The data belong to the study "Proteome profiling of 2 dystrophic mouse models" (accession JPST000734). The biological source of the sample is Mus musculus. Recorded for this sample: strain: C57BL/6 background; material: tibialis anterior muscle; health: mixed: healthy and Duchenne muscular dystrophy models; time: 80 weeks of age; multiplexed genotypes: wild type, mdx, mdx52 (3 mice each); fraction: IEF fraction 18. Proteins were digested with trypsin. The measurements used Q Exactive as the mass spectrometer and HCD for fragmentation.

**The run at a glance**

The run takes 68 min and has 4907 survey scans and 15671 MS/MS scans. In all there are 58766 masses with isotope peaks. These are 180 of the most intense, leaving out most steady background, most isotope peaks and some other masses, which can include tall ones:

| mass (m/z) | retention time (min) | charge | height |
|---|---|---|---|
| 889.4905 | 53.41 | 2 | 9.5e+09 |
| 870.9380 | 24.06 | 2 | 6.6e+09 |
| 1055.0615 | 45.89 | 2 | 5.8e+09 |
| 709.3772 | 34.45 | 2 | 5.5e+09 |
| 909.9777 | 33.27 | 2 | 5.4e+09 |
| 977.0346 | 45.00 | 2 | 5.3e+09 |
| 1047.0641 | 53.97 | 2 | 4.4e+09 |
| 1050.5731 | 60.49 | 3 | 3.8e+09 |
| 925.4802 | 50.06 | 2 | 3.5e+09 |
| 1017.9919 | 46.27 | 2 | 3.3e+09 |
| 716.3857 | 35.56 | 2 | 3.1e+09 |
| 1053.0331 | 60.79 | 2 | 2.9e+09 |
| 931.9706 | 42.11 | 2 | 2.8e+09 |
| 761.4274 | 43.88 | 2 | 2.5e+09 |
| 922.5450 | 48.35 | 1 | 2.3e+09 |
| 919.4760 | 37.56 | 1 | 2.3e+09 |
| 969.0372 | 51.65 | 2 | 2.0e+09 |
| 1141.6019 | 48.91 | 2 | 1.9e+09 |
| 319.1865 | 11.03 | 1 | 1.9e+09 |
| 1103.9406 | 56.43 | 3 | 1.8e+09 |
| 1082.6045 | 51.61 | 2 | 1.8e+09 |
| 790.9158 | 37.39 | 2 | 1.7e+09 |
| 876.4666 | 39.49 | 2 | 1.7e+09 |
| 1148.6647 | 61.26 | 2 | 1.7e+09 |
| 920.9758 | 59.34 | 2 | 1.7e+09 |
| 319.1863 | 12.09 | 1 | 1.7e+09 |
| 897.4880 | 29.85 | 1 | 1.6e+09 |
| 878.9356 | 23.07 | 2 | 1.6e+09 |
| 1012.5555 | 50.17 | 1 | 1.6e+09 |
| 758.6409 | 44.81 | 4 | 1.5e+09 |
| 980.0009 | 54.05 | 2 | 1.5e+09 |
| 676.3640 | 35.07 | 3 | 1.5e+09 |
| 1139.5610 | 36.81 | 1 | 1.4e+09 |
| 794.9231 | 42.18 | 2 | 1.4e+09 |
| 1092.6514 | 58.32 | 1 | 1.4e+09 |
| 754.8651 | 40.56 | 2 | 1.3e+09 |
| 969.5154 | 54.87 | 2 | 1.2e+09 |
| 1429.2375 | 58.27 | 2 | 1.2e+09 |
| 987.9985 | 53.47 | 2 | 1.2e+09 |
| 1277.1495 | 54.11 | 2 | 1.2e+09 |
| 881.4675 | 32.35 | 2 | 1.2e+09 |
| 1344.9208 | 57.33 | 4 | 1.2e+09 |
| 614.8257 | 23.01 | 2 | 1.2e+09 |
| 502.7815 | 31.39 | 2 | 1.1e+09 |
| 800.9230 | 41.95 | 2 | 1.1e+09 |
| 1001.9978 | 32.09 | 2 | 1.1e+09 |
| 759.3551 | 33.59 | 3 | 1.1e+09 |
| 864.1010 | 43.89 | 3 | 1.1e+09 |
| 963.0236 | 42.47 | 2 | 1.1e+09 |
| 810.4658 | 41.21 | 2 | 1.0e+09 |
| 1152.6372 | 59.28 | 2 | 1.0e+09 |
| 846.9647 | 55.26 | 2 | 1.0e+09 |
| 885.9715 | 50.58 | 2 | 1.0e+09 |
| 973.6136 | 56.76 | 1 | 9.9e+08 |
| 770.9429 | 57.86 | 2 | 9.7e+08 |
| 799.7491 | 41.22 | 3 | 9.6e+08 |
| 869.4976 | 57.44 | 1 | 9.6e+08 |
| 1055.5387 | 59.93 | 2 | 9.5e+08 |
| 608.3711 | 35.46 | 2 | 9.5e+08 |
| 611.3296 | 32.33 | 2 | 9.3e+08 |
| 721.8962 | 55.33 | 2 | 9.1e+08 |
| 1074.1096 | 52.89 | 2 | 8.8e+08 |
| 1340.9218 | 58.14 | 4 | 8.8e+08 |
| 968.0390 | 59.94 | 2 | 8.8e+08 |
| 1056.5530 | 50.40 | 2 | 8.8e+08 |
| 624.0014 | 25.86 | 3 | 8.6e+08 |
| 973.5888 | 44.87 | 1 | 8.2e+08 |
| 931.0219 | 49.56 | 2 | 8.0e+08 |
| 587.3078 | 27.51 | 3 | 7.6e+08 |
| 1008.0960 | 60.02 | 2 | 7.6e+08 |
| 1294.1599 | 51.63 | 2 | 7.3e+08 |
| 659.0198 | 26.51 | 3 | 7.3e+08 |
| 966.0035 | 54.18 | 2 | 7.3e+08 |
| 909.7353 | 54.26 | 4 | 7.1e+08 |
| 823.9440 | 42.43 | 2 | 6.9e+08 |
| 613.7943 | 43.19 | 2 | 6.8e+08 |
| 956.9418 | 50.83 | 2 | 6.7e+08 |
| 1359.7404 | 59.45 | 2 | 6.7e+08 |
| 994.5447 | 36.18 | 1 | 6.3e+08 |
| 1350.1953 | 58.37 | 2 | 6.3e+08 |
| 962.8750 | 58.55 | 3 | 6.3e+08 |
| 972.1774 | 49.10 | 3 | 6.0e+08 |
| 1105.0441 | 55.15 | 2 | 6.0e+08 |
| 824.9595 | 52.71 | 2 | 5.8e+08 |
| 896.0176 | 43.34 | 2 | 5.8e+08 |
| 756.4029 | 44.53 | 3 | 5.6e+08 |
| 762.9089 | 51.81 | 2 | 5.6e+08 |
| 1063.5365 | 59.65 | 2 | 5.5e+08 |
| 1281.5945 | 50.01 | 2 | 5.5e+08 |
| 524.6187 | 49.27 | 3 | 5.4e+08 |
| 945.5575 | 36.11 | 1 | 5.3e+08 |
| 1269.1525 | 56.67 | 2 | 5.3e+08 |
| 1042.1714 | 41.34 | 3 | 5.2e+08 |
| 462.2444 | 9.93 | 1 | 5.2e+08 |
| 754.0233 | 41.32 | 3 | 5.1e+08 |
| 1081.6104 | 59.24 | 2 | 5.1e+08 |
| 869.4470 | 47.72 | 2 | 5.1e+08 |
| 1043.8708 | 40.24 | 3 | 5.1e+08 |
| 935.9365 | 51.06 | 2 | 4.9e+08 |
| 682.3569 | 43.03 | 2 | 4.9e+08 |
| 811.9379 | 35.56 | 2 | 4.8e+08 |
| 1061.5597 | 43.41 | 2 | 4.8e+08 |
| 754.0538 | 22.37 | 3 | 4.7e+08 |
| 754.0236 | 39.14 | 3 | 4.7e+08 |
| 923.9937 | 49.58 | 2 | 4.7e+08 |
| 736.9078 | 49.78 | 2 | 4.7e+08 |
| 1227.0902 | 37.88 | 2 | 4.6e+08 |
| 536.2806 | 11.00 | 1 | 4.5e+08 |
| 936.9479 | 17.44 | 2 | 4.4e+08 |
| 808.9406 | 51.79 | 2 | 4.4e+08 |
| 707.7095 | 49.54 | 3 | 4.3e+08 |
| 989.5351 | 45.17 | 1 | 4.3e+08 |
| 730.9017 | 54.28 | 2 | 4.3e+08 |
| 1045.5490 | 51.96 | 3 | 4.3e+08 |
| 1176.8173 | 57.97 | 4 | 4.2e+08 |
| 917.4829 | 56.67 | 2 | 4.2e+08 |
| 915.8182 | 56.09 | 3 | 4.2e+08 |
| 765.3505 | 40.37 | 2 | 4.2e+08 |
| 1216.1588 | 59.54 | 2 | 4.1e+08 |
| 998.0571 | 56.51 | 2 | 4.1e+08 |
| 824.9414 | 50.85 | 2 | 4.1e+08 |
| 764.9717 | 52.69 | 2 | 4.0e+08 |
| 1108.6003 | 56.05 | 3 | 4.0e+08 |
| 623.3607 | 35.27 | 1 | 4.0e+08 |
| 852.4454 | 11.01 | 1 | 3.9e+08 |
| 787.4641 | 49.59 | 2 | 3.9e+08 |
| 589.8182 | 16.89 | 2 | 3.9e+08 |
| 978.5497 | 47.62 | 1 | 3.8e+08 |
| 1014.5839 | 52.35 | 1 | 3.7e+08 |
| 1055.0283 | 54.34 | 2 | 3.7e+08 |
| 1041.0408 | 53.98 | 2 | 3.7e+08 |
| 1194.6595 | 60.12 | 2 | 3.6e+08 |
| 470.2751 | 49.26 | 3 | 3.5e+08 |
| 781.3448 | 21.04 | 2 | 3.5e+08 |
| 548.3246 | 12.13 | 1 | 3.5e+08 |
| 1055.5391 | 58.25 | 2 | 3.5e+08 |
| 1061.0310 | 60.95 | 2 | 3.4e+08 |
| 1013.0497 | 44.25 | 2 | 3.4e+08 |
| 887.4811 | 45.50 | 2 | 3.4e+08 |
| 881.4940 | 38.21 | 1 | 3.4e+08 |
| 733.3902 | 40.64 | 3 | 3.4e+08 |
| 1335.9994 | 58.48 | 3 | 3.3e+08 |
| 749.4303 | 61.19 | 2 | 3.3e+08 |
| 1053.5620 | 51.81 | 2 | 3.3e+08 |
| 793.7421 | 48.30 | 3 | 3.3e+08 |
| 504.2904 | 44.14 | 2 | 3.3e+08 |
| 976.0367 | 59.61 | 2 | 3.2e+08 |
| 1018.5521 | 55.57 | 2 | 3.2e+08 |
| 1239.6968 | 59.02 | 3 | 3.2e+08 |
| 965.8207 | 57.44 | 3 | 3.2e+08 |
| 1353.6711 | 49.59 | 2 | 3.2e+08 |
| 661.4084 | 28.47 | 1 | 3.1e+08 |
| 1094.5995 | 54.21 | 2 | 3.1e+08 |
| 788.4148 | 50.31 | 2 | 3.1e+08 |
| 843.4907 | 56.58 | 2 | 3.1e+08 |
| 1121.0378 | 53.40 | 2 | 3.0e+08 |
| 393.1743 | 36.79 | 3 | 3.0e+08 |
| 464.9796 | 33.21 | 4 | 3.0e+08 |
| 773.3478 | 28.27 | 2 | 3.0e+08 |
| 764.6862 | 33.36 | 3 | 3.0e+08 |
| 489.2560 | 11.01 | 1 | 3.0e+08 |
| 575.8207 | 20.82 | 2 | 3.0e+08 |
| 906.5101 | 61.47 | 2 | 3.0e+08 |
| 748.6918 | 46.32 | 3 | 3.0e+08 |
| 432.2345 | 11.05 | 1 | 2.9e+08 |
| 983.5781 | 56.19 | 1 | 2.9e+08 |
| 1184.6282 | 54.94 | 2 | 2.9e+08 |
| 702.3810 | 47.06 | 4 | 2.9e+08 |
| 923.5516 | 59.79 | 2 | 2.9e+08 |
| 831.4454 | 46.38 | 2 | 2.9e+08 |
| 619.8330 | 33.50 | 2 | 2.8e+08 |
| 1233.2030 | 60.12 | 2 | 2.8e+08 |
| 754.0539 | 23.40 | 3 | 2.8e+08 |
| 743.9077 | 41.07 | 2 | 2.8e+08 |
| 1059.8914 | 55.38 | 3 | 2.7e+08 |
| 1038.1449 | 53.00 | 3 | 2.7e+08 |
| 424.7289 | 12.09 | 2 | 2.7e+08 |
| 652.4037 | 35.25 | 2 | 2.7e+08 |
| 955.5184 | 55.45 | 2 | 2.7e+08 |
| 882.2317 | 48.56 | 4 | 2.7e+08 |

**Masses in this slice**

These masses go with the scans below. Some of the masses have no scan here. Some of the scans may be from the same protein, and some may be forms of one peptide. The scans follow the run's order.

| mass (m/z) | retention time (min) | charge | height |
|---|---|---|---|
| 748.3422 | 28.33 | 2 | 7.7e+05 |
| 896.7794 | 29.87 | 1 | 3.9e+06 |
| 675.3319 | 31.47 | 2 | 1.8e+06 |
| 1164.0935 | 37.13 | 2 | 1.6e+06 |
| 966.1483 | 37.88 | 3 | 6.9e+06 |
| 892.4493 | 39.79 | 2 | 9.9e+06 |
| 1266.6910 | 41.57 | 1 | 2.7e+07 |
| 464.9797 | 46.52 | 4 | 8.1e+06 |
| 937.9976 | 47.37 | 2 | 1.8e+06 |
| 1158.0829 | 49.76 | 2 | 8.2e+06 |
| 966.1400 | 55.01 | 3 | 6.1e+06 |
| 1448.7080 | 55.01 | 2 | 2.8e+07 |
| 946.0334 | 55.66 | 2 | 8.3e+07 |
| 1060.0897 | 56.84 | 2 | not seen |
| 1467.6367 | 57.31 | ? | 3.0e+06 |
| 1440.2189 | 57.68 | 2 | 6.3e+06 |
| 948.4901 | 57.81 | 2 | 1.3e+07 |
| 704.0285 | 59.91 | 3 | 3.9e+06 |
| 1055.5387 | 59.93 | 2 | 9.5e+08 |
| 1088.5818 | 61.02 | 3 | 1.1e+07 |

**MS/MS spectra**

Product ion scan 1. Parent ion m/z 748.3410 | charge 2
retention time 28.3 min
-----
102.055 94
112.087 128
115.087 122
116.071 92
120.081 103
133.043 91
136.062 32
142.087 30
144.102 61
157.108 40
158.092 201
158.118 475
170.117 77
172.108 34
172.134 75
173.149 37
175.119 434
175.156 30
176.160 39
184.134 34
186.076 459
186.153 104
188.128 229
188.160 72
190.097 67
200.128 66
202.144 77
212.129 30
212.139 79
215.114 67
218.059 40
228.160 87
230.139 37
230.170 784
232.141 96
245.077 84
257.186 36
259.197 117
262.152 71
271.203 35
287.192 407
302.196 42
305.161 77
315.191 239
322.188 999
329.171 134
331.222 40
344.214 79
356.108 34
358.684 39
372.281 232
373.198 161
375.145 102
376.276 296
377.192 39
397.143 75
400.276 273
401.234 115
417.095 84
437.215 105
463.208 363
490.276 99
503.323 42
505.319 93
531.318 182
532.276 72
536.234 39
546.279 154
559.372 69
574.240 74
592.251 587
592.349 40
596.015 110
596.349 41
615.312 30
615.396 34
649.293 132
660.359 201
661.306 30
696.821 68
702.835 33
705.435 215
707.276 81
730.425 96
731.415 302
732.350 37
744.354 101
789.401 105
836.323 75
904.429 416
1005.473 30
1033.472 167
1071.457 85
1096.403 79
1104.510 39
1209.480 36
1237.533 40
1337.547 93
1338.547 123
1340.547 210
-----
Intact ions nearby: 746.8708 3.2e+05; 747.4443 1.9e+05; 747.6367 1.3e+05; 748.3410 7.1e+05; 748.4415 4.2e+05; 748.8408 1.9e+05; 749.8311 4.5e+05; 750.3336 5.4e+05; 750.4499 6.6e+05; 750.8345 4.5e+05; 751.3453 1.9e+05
Annotation: none
Best match: unknown

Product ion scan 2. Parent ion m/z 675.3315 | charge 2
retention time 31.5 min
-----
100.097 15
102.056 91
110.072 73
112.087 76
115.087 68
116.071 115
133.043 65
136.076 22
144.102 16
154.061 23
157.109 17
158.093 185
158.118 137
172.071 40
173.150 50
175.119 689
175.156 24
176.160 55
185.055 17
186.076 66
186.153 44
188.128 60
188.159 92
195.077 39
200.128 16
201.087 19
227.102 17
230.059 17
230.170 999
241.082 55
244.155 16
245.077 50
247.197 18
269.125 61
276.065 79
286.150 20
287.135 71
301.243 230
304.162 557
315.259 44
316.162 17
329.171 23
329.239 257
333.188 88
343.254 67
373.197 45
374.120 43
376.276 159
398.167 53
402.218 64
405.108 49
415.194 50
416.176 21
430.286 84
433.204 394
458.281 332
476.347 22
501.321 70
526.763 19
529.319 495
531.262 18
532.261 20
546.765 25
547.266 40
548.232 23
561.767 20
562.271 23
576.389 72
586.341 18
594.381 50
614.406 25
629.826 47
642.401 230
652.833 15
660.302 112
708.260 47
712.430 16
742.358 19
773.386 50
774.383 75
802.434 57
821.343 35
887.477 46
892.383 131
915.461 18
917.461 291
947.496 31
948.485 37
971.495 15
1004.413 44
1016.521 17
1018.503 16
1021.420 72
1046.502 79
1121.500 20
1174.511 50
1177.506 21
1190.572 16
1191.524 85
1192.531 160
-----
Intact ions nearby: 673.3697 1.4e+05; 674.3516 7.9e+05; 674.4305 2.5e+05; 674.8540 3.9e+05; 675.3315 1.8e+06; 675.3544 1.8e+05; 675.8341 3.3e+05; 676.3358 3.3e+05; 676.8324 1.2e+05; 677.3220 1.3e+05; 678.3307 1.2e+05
Annotation:
  102.056 E immonium
  112.087 R-NH3 immonium
  133.043 C(cam) immonium
  157.109 y1-H2O
  158.093 y1-NH3
  175.119 y1
  201.087 internal EA
  230.170 tag ion
  245.077 internal DE
  276.065 internal C[+57.0215]D
  286.150 y2-H2O
  287.135 y2-NH3
  301.243 a1
  304.162 y2
  329.239 b1
  374.120 internal DEE
  405.108 internal C[+57.0215]DE
  415.194 y3-H2O
  416.176 y3-NH3
  430.286 a2
  433.204 y3
  458.281 b2
  501.321 a3
  529.319 b3
  548.232 y4
  614.406 a4
  642.401 b4
  708.260 y5
  802.434 b5
  821.343 y6
  892.383 y7
  917.461 b6
  1018.503 a7
  1021.420 y8
  1046.502 b7
Best match: [+229.1629]-VEALC[+57.0215]DEER
Confidence: secure, 99%
Alternatives: none in contention
From: Splicing factor, suppressor of white-apricot homolog (Sfswap, Q3USH5)
Looks chimeric with: [+229.1629]-GDEEIIETGR, charge 2, m/z 674.35; its peaks: y3 333.188, b2 402.218, b3 531.262, b4 660.302, b5 773.386

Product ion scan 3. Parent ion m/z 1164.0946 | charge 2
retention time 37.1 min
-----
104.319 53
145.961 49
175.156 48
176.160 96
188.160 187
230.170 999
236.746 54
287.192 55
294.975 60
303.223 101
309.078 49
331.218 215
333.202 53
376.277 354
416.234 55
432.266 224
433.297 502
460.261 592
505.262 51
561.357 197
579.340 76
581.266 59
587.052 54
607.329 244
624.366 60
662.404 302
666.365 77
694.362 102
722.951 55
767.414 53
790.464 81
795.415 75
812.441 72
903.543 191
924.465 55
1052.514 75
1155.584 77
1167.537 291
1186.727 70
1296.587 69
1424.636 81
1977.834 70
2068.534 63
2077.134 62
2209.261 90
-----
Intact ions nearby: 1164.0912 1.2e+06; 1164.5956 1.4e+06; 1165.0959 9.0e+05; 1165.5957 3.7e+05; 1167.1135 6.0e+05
Annotation:
  230.170 tag ion
  303.223 a1
  331.218 b1
  376.277 y1
  432.266 a2
  433.297 y2
  460.261 b2
  561.357 y3
  579.340 a3
  607.329 b3
  662.404 y4
  666.365 a4
  694.362 b4
  767.414 a5
  790.464 y5
  795.415 b5
  903.543 y6
  1052.514 b7
  1155.584 prec-NH3++
  1167.537 b8
  1296.587 b9
  1424.636 b10
Best match: [+229.1629]-TEFSTQEDEQLQTQGK[+229.1629]
Confidence: secure, 99%
Alternatives: none in contention
From: Phytanoyl-CoA dioxygenase domain-containing protein 1 (Phyhd1, Q9DB26)

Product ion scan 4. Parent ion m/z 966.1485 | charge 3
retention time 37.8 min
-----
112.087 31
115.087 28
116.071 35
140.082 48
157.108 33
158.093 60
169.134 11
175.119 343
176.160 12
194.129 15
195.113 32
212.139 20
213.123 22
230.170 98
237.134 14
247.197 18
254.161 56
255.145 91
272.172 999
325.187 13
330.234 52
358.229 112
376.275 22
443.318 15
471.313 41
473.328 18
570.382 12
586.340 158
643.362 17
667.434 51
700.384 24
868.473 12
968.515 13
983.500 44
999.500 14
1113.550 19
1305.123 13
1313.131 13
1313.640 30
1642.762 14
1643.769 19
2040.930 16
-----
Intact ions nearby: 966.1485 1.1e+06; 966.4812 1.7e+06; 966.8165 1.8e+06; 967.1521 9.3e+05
Annotation:
  112.087 R-NH3 immonium
  157.108 y1-H2O
  158.093 y1-NH3
  175.119 y1
  230.170 tag ion
  254.161 y2-H2O
  255.145 y2-NH3
  272.172 y2
  325.187 internal PVQ
  330.234 a1
  358.229 b1
  443.318 a2
  471.313 b2
  586.340 b3
  643.362 b4
  700.384 b5
  868.473 b7
  983.500 b8
  1313.131 b23++
  1313.640 b23++ isotope
Best match: [+229.1629]-QLDGGPADESGPRPVQYVESTPDPR
Confidence: probable, 90%
Alternatives: none in contention
From: MAPK regulated corepressor interacting protein 2 (Mcrip2, Q9CQB2)

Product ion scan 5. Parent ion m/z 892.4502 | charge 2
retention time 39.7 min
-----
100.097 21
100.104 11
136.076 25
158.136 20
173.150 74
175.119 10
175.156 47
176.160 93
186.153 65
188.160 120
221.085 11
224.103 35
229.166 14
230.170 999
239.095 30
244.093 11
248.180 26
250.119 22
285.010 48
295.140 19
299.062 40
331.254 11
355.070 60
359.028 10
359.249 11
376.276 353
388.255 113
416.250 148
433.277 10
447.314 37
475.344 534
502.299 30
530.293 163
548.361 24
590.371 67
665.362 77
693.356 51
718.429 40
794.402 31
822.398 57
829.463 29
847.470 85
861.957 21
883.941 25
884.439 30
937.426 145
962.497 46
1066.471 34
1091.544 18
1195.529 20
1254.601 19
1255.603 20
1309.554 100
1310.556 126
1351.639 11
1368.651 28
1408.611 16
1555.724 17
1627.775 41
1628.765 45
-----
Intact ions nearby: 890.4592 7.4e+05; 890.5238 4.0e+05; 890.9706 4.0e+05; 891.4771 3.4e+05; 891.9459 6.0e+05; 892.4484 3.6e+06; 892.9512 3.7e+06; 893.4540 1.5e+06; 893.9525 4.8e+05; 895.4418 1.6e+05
Annotation:
  136.076 Y immonium
  230.170 tag ion
  244.093 internal QD
  359.249 y1-NH3
  376.276 y1
  388.255 a1
  416.250 b1
  475.344 y2
  502.299 a2
  530.293 b2
  590.371 y3
  665.362 a3
  693.356 b3
  718.429 y4
  794.402 a4
  822.398 b4
  829.463 y5-H2O
  847.470 y5
  883.941 prec-NH3++
  884.439 prec-NH3++ isotope
  937.426 b5
  962.497 y6
  1066.471 b6
  1091.544 y7
  1254.601 y8
  1255.603 y8 isotope
  1309.554 b8
  1310.556 b8 isotope
  1368.651 y9
  1408.611 b9
Best match: [+229.1629]-WNYEDEQDVK[+229.1629]
Confidence: secure, 99%
Alternatives: none in contention
From: Neutral alpha-glucosidase C (Ganc, Q8BVW0)

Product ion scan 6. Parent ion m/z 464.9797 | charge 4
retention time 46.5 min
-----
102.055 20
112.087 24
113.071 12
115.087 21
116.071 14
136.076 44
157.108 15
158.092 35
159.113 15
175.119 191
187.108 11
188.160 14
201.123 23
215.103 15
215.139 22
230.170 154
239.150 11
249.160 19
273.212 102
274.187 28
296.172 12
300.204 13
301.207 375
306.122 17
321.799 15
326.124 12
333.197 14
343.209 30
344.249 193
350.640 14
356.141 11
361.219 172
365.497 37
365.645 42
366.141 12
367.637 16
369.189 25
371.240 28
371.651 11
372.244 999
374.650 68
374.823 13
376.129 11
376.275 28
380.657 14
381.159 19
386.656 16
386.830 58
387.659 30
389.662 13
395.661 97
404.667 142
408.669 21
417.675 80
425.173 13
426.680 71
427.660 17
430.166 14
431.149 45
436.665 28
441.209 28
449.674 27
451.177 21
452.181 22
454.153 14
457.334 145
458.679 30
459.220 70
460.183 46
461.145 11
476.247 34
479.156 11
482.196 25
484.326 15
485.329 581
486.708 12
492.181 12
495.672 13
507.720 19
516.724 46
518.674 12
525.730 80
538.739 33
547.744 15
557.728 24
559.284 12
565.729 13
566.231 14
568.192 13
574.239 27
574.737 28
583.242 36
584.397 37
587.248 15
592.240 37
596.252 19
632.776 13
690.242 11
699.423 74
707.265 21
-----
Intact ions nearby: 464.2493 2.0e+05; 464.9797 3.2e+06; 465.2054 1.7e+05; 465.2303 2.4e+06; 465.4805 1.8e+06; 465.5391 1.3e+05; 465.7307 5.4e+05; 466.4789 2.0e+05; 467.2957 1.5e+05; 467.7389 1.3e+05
Annotation:
  102.055 E immonium
  112.087 R-NH3 immonium
  157.108 y1-H2O
  158.092 y1-NH3
  159.113 internal SV-CO
  175.119 y1
  187.108 internal SV
  215.103 internal VD
  230.170 tag ion
  273.212 a1
  274.187 y2
  301.207 b1
  343.209 y3-H2O
  344.249 a2
  361.219 y3
  372.244 b2
  426.680 y8-CH4SO++
  449.674 y8-H2O++
  457.334 a3
  458.679 y8++
  485.329 b3
  584.397 b4
  699.423 b5
Best match: [+229.1629]-AALVDLEPGTM[+15.9949]DSVR with a calcium ion in place of two protons (+37.947 Da); the site is not settled
Confidence: uncertain, 50%
Alternatives: [+229.1629]-AALVDLEP[+15.9949]GTMDSVR with a calcium ion in place of two protons (+37.947 Da); the site is not settled (uncertain, 40%)
From: Tubulin beta-6 chain (Tubb6, Q922F4)

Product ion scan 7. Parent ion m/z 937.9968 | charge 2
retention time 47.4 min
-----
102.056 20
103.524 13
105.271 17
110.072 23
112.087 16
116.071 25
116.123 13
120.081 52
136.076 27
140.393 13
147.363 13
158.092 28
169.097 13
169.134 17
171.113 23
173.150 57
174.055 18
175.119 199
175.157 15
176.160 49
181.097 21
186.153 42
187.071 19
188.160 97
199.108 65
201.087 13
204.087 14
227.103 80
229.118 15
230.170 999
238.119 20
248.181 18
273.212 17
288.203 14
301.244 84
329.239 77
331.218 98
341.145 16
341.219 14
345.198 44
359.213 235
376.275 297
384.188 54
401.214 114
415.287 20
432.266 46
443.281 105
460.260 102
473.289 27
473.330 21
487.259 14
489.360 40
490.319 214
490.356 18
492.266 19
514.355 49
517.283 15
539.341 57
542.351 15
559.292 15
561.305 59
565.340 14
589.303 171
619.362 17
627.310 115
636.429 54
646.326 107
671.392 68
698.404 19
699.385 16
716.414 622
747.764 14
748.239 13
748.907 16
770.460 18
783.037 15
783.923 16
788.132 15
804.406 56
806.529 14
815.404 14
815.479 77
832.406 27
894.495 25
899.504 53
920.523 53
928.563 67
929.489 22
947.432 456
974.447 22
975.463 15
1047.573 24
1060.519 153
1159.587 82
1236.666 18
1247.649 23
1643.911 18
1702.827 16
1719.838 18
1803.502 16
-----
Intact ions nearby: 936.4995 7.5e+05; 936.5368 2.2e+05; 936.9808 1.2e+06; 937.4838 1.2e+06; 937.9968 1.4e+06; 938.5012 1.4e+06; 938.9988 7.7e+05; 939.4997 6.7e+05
Annotation:
  102.056 E immonium
  187.071 internal EG
  199.108 internal PE-CO
  227.103 internal PE
  229.118 internal DI
  230.170 tag ion
  331.218 a1
  341.145 internal PEN
  359.213 b1
  376.275 y1
  432.266 a2
  460.260 b2
  473.289 y2-NH3
  490.319 y2
  561.305 a3
  589.303 b3
  619.362 y3
  646.326 b4
  698.404 y4-H2O
  699.385 y4-NH3
  716.414 y4
  804.406 a5
  815.479 y5
  832.406 b5
  928.563 y6
  929.489 prec-NH3++
  947.432 b6
  1060.519 b7
  1159.587 b8
Best match: [+229.1629]-ETEGWDIVPENK[+229.1629]
Confidence: secure, 99%
Alternatives: none in contention
From: Aspartyl aminopeptidase (Dnpep, Q9Z2W0)

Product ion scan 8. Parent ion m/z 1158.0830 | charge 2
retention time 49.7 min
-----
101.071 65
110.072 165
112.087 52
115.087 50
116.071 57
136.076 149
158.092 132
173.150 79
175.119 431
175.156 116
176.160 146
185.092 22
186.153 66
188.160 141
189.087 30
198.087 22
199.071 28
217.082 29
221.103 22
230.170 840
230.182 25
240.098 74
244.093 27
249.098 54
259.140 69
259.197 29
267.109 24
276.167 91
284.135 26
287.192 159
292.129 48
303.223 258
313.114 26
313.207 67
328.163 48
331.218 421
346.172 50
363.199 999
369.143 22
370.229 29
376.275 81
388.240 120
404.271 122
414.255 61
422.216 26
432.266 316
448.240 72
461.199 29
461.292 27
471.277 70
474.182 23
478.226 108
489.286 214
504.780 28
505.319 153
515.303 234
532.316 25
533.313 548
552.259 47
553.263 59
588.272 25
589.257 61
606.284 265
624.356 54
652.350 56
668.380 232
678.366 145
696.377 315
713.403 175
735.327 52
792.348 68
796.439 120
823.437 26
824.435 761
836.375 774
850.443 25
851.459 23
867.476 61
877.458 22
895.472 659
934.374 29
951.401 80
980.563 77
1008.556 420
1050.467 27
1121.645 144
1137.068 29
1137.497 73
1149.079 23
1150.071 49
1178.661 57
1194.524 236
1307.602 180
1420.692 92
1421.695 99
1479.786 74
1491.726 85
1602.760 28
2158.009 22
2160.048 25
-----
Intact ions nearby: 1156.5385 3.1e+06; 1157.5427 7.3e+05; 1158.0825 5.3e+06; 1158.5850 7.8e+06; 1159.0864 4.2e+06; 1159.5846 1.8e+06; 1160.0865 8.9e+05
Annotation:
  101.071 Q immonium
  112.087 R-NH3 immonium
  136.076 Y immonium
  158.092 y1-NH3
  175.119 y1
  189.087 internal ST
  199.071 internal DT-H2O
  217.082 internal DT
  230.170 tag ion
  244.093 internal QD
  259.140 y2-NH3
  276.167 y2
  292.129 internal YQ
  303.223 a1
  331.218 b1
  346.172 y3-NH3
  363.199 y3
  404.271 a2
  414.255 b2-H2O
  432.266 b2
  461.199 y4-NH3
  474.182 internal DTEQ
  478.226 y4
  505.319 a3
  515.303 b3-H2O
  533.313 b3
  588.272 y5-H2O
  589.257 y5-NH3
  606.284 y5
  668.380 a4
  678.366 b4-H2O
  696.377 b4
  735.327 y6
  796.439 a5
  824.435 b5
  836.375 y7
  867.476 a6
  877.458 b6-H2O
  895.472 b6
  934.374 y8-NH3
  951.401 y8
  980.563 a7
  1008.556 b7
  1050.467 y9
  1121.645 b8
  1137.497 y10
  1149.079 prec-H2O++
  1178.661 b9
  1194.524 y11
  1307.602 y12
  1420.692 y13
  1421.695 y13 isotope
  1479.786 b12
  1491.726 y14
  1602.760 y15-NH3
Best match: [+229.1629]-TTTYQALLGSVDTEQDSTR
Confidence: secure, 99%
Alternatives: none in contention
From: Neutral alpha-glucosidase C (Ganc, Q8BVW0)

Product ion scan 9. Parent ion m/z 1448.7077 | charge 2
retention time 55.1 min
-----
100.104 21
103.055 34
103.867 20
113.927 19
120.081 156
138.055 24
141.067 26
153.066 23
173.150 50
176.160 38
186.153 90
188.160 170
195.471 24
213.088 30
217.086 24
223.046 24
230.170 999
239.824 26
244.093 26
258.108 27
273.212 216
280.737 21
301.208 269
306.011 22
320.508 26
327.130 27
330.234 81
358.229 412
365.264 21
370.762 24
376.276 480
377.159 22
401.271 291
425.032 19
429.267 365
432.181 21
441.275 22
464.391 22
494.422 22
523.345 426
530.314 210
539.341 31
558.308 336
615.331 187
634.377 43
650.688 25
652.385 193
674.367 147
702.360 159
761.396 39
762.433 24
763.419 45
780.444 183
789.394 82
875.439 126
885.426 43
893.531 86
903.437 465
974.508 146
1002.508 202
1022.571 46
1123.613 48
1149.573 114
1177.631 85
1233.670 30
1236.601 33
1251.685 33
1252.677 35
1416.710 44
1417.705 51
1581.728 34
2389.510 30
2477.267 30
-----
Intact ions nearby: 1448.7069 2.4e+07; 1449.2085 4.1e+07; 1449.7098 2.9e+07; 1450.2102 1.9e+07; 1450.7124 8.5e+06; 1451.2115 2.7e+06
Annotation:
  120.081 F immonium
  230.170 tag ion
  244.093 internal DQ
  258.108 internal QE
  273.212 a1
  301.208 b1
  330.234 a2
  358.229 b2
  376.276 y1
  401.271 a3
  429.267 b3
  523.345 y2
  530.314 a4
  558.308 b4
  615.331 b5
  634.377 y3-H2O
  652.385 y3
  674.367 a6
  702.360 b6
  761.396 a7
  762.433 y4-H2O
  763.419 y4-NH3
  780.444 y4
  789.394 b7
  875.439 a8
  885.426 b8-H2O
  893.531 y5
  903.437 b8
  974.508 a9
  1002.508 b9
  1022.571 y6
  1123.613 y7
  1149.573 b10
  1233.670 y8-H2O
  1236.601 b11
  1251.685 y8
  1416.710 prec-CH4SO++
  1581.728 b14-CH4SO
Best match: [+229.1629]-AGAEGSSNVFSM[+15.9949]FDQTQ[+0.9840]IQEFK[+229.1629]
Confidence: secure, 99%
Alternatives: none in contention
From: Myosin regulatory light chain 11 (Myl11, P97457)

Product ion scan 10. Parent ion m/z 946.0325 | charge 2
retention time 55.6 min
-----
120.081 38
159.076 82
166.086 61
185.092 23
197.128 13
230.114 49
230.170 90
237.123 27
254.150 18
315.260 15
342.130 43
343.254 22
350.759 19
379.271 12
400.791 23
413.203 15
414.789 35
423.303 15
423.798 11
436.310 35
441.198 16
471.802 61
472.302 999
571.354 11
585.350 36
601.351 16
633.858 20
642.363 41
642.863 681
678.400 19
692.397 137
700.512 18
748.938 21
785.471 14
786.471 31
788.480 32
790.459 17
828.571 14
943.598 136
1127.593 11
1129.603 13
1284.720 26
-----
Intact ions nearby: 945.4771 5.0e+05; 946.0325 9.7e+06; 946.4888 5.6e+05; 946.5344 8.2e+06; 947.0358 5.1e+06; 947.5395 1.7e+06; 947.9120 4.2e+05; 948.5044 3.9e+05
Annotation:
  120.081 F immonium
  159.076 internal TG
  166.086 y1
  230.114 internal TGA
  230.170 tag ion
  237.123 y2
  315.260 a1
  342.130 internal DPE
  343.254 b1
  441.198 internal PEDV
  585.350 b7++
  601.351 internal K[+229.1629]GAD
  633.858 b8-H2O++
  642.863 b8++
  692.397 b9++
  700.512 b2
  748.938 b10++
  790.459 b11-H2O++
  828.571 b4
  943.598 b5
  1284.720 b8
Best match: [+229.1629]-LK[+229.1629]GADPEDVITGAF
Confidence: secure, 99%
Alternatives: none in contention
From: Myosin regulatory light chain 11 (Myl11, P97457)

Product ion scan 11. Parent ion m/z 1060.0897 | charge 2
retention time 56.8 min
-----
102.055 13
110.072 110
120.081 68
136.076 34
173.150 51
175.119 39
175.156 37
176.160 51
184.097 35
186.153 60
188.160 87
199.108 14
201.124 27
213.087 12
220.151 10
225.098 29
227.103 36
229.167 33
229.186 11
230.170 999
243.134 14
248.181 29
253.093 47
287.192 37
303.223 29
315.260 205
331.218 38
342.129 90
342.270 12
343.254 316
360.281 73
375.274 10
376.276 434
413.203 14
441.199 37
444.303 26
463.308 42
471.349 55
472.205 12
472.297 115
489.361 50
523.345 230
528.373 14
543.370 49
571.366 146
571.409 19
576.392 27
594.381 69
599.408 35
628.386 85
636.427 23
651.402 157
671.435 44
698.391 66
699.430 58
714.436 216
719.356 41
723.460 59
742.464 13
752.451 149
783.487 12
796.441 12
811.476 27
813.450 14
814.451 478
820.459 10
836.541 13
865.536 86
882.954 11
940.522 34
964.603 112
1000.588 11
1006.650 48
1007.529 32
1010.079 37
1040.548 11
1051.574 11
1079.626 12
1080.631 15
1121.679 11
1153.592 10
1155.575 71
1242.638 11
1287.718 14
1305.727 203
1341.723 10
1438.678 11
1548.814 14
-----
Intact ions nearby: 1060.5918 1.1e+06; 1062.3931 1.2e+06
Annotation:
  102.055 E immonium
  120.081 F immonium
  199.108 internal PE-CO
  213.087 internal DP
  227.103 internal PE
  230.170 tag ion
  315.260 a1
  342.129 internal DPE
  343.254 b1
  376.276 y1
  441.199 internal PEDV
  472.205 internal K[+100.0160]GAD
  523.345 y2
  543.370 a2
  571.366 b2
  594.381 y3
  628.386 b3
  651.402 y4
  699.430 b4
  752.451 y5
  796.441 b5-H2O
  814.451 b5
  865.536 y6
  964.603 y7
  1040.548 b7
  1051.574 prec-NH3++
  1079.626 y8
  1080.631 y8 isotope
  1155.575 b8
  1287.718 y10-H2O
  1305.727 y10
  1548.814 y13
Best match: [+229.1629]-LK[+100.0160]GADPEDVITGAFK[+229.1629]
Confidence: probable, 90%
Alternatives: none in contention
From: Myosin regulatory light chain 11 (Myl11, P97457)

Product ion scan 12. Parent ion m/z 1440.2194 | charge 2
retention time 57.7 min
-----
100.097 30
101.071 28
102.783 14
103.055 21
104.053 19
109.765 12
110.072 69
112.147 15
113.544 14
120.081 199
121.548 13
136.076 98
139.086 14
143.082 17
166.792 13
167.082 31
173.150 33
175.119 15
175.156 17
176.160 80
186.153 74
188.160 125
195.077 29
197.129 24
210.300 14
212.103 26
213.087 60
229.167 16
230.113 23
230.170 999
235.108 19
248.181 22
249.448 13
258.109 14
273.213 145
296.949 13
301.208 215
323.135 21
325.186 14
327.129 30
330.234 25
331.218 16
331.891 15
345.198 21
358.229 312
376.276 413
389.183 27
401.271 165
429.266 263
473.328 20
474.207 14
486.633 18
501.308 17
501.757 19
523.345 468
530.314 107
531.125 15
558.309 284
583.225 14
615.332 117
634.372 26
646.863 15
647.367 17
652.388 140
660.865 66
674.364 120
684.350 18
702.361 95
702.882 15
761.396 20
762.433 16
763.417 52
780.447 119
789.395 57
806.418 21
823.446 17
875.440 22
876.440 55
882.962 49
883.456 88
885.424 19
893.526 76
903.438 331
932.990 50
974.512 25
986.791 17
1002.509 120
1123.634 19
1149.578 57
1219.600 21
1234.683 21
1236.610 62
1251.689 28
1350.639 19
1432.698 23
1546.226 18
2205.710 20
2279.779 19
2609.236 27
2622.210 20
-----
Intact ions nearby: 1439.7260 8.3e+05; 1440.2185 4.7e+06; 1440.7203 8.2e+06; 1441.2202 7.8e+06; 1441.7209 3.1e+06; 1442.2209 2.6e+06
Compared with scan 9, this peptide measures about 16.98 Da lighter. The peaks in common include scan 9's b9, b10, b11, y1, y2, y3, y4 and y5.
Annotation:
  101.071 Q immonium
  104.053 M immonium
  120.081 F immonium
  212.103 internal QT-H2O
  230.113 internal QT
  230.170 tag ion
  235.108 internal FS
  258.109 internal QE
  273.213 a1
  301.208 b1
  330.234 a2
  358.229 b2
  376.276 y1
  401.271 a3
  429.266 b3
  523.345 y2
  530.314 a4
  558.309 b4
  615.332 b5
  634.372 y3-H2O
  652.388 y3
  674.364 a6
  684.350 b6-H2O
  702.361 b6
  761.396 a7
  762.433 y4-H2O
  763.417 y4-NH3
  780.447 y4
  789.395 b7
  875.440 a8
  885.424 b8-H2O
  893.526 y5
  903.438 b8
  974.512 a9
  1002.509 b9
  1149.578 b10
  1236.610 b11
Best match: [+229.1629]-AGAEGSSNVFSMFDQTQIQEFK[+229.1629]
Confidence: secure, 99%
Alternatives: none in contention
From: Myosin regulatory light chain 11 (Myl11, P97457)

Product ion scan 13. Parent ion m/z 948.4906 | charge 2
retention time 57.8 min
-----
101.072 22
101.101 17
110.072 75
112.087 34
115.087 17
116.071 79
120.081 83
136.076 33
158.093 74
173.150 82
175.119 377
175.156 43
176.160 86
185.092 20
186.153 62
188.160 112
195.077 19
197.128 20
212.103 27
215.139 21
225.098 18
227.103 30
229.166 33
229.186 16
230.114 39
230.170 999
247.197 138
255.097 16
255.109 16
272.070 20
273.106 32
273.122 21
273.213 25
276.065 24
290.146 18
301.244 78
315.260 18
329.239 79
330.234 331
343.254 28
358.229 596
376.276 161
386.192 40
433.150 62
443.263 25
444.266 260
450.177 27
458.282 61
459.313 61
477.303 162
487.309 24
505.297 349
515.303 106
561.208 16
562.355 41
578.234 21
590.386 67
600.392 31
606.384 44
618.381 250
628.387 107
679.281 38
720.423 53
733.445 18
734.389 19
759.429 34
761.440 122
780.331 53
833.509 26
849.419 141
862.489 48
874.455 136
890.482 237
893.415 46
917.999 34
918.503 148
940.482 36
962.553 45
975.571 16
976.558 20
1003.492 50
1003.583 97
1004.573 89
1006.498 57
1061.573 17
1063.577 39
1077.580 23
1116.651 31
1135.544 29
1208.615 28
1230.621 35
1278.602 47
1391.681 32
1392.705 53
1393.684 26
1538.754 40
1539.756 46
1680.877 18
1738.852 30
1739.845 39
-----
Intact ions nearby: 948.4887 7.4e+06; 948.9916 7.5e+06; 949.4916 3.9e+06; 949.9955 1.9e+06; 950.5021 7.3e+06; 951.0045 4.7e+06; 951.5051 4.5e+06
Annotation:
  101.072 Q immonium
  112.087 R-NH3 immonium
  120.081 F immonium
  158.093 y1-NH3
  175.119 y1
  197.128 internal LT-H2O
  212.103 internal TQ-H2O
  215.139 internal LT
  230.114 internal TQ
  230.170 tag ion
  255.097 internal E[+14.0157]E-H2O
  273.106 internal E[+14.0157]E
  273.122 y2-NH3
  276.065 internal C[+57.0215]D
  290.146 y2
  330.234 a1
  358.229 b1
  386.192 internal LE[+14.0157]E
  433.150 y3-NH3
  450.177 y3
  477.303 a2
  505.297 b2
  561.208 y4-NH3
  578.234 y4
  590.386 a3
  618.381 b3
  679.281 y5
  733.445 a4
  761.440 b4
  780.331 y6
  862.489 a5
  890.482 b5
  893.415 y7
  1006.498 y8
  1116.651 b7
  1135.544 y9
  1278.602 y10
  1391.681 y11
  1538.754 y12
  1539.756 y12 isotope
Best match: [+229.1629]-QFLE[+14.0157]ELLTTQC[+57.0215]DR
Confidence: probable, 90%
Alternatives: none in contention
From: Myosin regulatory light chain 11 (Myl11, P97457)

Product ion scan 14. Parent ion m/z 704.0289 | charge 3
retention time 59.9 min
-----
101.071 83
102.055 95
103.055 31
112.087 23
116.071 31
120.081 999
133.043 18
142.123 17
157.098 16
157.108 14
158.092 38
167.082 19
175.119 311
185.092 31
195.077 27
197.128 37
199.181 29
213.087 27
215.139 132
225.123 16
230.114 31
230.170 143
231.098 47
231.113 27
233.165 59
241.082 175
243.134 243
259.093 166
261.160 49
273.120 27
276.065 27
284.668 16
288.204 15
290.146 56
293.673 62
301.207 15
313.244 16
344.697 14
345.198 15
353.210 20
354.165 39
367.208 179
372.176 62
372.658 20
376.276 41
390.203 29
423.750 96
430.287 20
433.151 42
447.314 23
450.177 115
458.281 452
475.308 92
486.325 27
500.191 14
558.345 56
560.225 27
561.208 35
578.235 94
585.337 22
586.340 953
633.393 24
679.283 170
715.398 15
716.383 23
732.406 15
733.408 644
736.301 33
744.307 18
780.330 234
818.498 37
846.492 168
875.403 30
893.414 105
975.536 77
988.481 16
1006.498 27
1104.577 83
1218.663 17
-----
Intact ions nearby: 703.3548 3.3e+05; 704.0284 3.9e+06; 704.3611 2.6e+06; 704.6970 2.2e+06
Against scan 13, the neutral mass is about 214.10 Da heavier. Recurring here: that scan's y1, y2, y3, y4, y5, y6, y7 and y8. Moved by the same mass: that scan's b4 to 975.536 (b5 here), b5 to 1104.577 (b6 here).
Annotation:
  101.071 Q immonium
  102.055 E immonium
  112.087 R-NH3 immonium
  120.081 F immonium
  133.043 C(cam) immonium
  157.108 y1-H2O
  158.092 y1-NH3
  175.119 y1
  197.128 internal LT-H2O
  215.139 internal LT
  225.123 internal LE-H2O
  230.114 internal TQ
  230.170 tag ion
  231.098 internal EE-CO
  233.165 internal FL-CO
  241.082 internal EE-H2O
  243.134 internal LE
  259.093 internal EE
  261.160 internal FL
  273.120 y2-NH3
  276.065 internal C[+57.0215]D
  284.668 b2-H2O++
  290.146 y2
  293.673 b2++
  354.165 internal LEE-H2O
  367.208 b3++
  372.176 internal LEE
  390.203 internal FLE
  423.750 b4++
  430.287 a1
  433.151 y3-NH3
  450.177 y3
  458.281 b1
  558.345 a2
  560.225 y4-H2O
  561.208 y4-NH3
  578.235 y4
  586.340 b2
  679.283 y5
  715.398 b3-H2O
  716.383 b3-NH3
  733.408 b3
  780.330 y6
  818.498 a4
  846.492 b4
  875.403 y7-H2O
  893.414 y7
  975.536 b5
  988.481 y8-H2O
  1006.498 y8
  1104.577 b6
Best match: [+229.1629]-K[+100.0160]QFLEELLTTQC[+57.0215]DR
Confidence: probable, 90%
Alternatives: none in contention
From: Myosin regulatory light chain 11 (Myl11, P97457)

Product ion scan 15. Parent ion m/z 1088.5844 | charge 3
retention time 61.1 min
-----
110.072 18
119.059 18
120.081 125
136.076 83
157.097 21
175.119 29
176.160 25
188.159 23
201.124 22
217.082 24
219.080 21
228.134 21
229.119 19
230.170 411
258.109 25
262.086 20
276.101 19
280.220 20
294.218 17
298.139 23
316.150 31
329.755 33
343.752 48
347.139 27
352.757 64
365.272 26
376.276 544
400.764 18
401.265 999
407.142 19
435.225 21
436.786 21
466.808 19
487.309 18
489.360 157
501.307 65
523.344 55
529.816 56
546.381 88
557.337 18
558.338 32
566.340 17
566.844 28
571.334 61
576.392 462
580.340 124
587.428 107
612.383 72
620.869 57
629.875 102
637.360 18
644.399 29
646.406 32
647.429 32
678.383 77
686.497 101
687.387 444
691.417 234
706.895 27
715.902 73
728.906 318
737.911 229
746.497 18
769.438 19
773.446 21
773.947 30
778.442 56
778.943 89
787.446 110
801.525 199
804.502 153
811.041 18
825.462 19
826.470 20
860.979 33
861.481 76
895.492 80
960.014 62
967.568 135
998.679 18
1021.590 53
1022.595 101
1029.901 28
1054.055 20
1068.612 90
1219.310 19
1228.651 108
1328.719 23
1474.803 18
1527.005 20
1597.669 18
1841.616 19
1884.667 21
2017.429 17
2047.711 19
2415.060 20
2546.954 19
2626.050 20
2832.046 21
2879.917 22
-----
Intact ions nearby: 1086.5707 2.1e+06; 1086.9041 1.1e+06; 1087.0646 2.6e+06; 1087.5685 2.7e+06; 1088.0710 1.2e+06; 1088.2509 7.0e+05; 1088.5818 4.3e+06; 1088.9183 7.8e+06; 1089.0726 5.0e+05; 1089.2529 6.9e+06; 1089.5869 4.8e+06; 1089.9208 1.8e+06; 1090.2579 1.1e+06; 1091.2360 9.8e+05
Annotation:
  120.081 F immonium
  136.076 Y immonium
  201.124 internal TV
  217.082 internal DT
  229.119 internal EV
  230.170 tag ion
  258.109 internal AEG
  262.086 internal C[+57.0215]T
  294.218 b1++
  298.139 internal TVD-H2O
  316.150 internal TVD
  343.752 b2++
  376.276 y1
  401.265 b3++
  435.225 internal TVFS
  436.786 b4++
  489.360 y2
  501.307 b5++
  529.816 b6++
  571.334 b7-H2O++
  576.392 y3
  580.340 b7++
  587.428 b1
  620.869 b8-H2O++
  629.875 b8++
  678.383 b9-H2O++
  686.497 b2
  687.387 b9++
  691.417 y4
  728.906 b10-H2O++
  737.911 b10++
  778.442 b11-H2O++
  778.943 b11-H2O++ isotope
  787.446 b11++
  801.525 b3
  804.502 y5
  860.979 b12++
  895.492 b13-H2O++
  960.014 b14-H2O++
  967.568 y6
  1068.612 y7
  1228.651 y8
  1474.803 b10
Best match: [+229.1629]-K[+229.1629]VN[+0.9840]AEGTVDTVFSEVC[+57.0215]TYLDSLK[+229.1629]
Confidence: secure, 99%
Alternatives: none in contention
From: Adenylate kinase isoenzyme 1 (Ak1, Q9R0Y5)

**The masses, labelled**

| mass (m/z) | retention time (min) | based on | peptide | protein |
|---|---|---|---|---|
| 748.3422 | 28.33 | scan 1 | unknown | - |
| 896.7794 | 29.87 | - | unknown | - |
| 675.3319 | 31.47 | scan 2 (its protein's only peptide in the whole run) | [+229.1629]-VEALC[+57.0215]DEER | Sfswap (rests on one peptide) |
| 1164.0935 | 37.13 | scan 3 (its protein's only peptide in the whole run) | [+229.1629]-TEFSTQEDEQLQTQGK[+229.1629] | Phyhd1 (rests on one peptide) |
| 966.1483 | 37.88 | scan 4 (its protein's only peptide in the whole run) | [+229.1629]-QLDGGPADESGPRPVQYVESTPDPR | Mcrip2 (rests on one peptide) |
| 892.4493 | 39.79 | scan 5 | [+229.1629]-WNYEDEQDVK[+229.1629] | Ganc |
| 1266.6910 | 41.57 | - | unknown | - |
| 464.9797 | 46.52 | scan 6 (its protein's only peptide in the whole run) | [+229.1629]-AALVDLEPGTM[+15.9949]DSVR + a calcium ion in place of two protons (+37.947 Da) (site open) (site uncertain) | Tubb6 (rests on one peptide) |
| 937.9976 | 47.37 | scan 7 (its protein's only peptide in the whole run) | [+229.1629]-ETEGWDIVPENK[+229.1629] | Dnpep (rests on one peptide) |
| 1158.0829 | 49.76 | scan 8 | [+229.1629]-TTTYQALLGSVDTEQDSTR | Ganc |
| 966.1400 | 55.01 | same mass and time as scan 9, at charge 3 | [+229.1629]-AGAEGSSNVFSM[+15.9949]FDQTQ[+0.9840]IQEFK[+229.1629] | Myl11 |
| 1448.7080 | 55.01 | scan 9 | [+229.1629]-AGAEGSSNVFSM[+15.9949]FDQTQ[+0.9840]IQEFK[+229.1629] | Myl11 |
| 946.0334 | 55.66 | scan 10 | [+229.1629]-LK[+229.1629]GADPEDVITGAF | Myl11 |
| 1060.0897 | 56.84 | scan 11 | [+229.1629]-LK[+100.0160]GADPEDVITGAFK[+229.1629] | Myl11 |
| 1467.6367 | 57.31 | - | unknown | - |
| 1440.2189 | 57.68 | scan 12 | [+229.1629]-AGAEGSSNVFSMFDQTQIQEFK[+229.1629] | Myl11 |
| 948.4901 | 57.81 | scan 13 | [+229.1629]-QFLE[+14.0157]ELLTTQC[+57.0215]DR | Myl11 |
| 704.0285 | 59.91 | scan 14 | [+229.1629]-K[+100.0160]QFLEELLTTQC[+57.0215]DR | Myl11 |
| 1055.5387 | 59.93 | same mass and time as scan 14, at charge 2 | [+229.1629]-K[+100.0160]QFLEELLTTQC[+57.0215]DR | Myl11 |
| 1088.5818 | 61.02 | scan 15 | [+229.1629]-K[+229.1629]VN[+0.9840]AEGTVDTVFSEVC[+57.0215]TYLDSLK[+229.1629] | Ak1 |

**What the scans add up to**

- Scans 5 and 8: 2 peptides of Neutral alpha-glucosidase C (Ganc, Q8BVW0). These scans cover residues 40-58 and 354-363 of its 898 residues.
- Scans 9, 10, 11, 12, 13 and 14: 5 peptides of Myosin regulatory light chain 11 (Myl11, P97457). These scans cover residues 10-31, 91-105 and 117-130 of its 169 residues.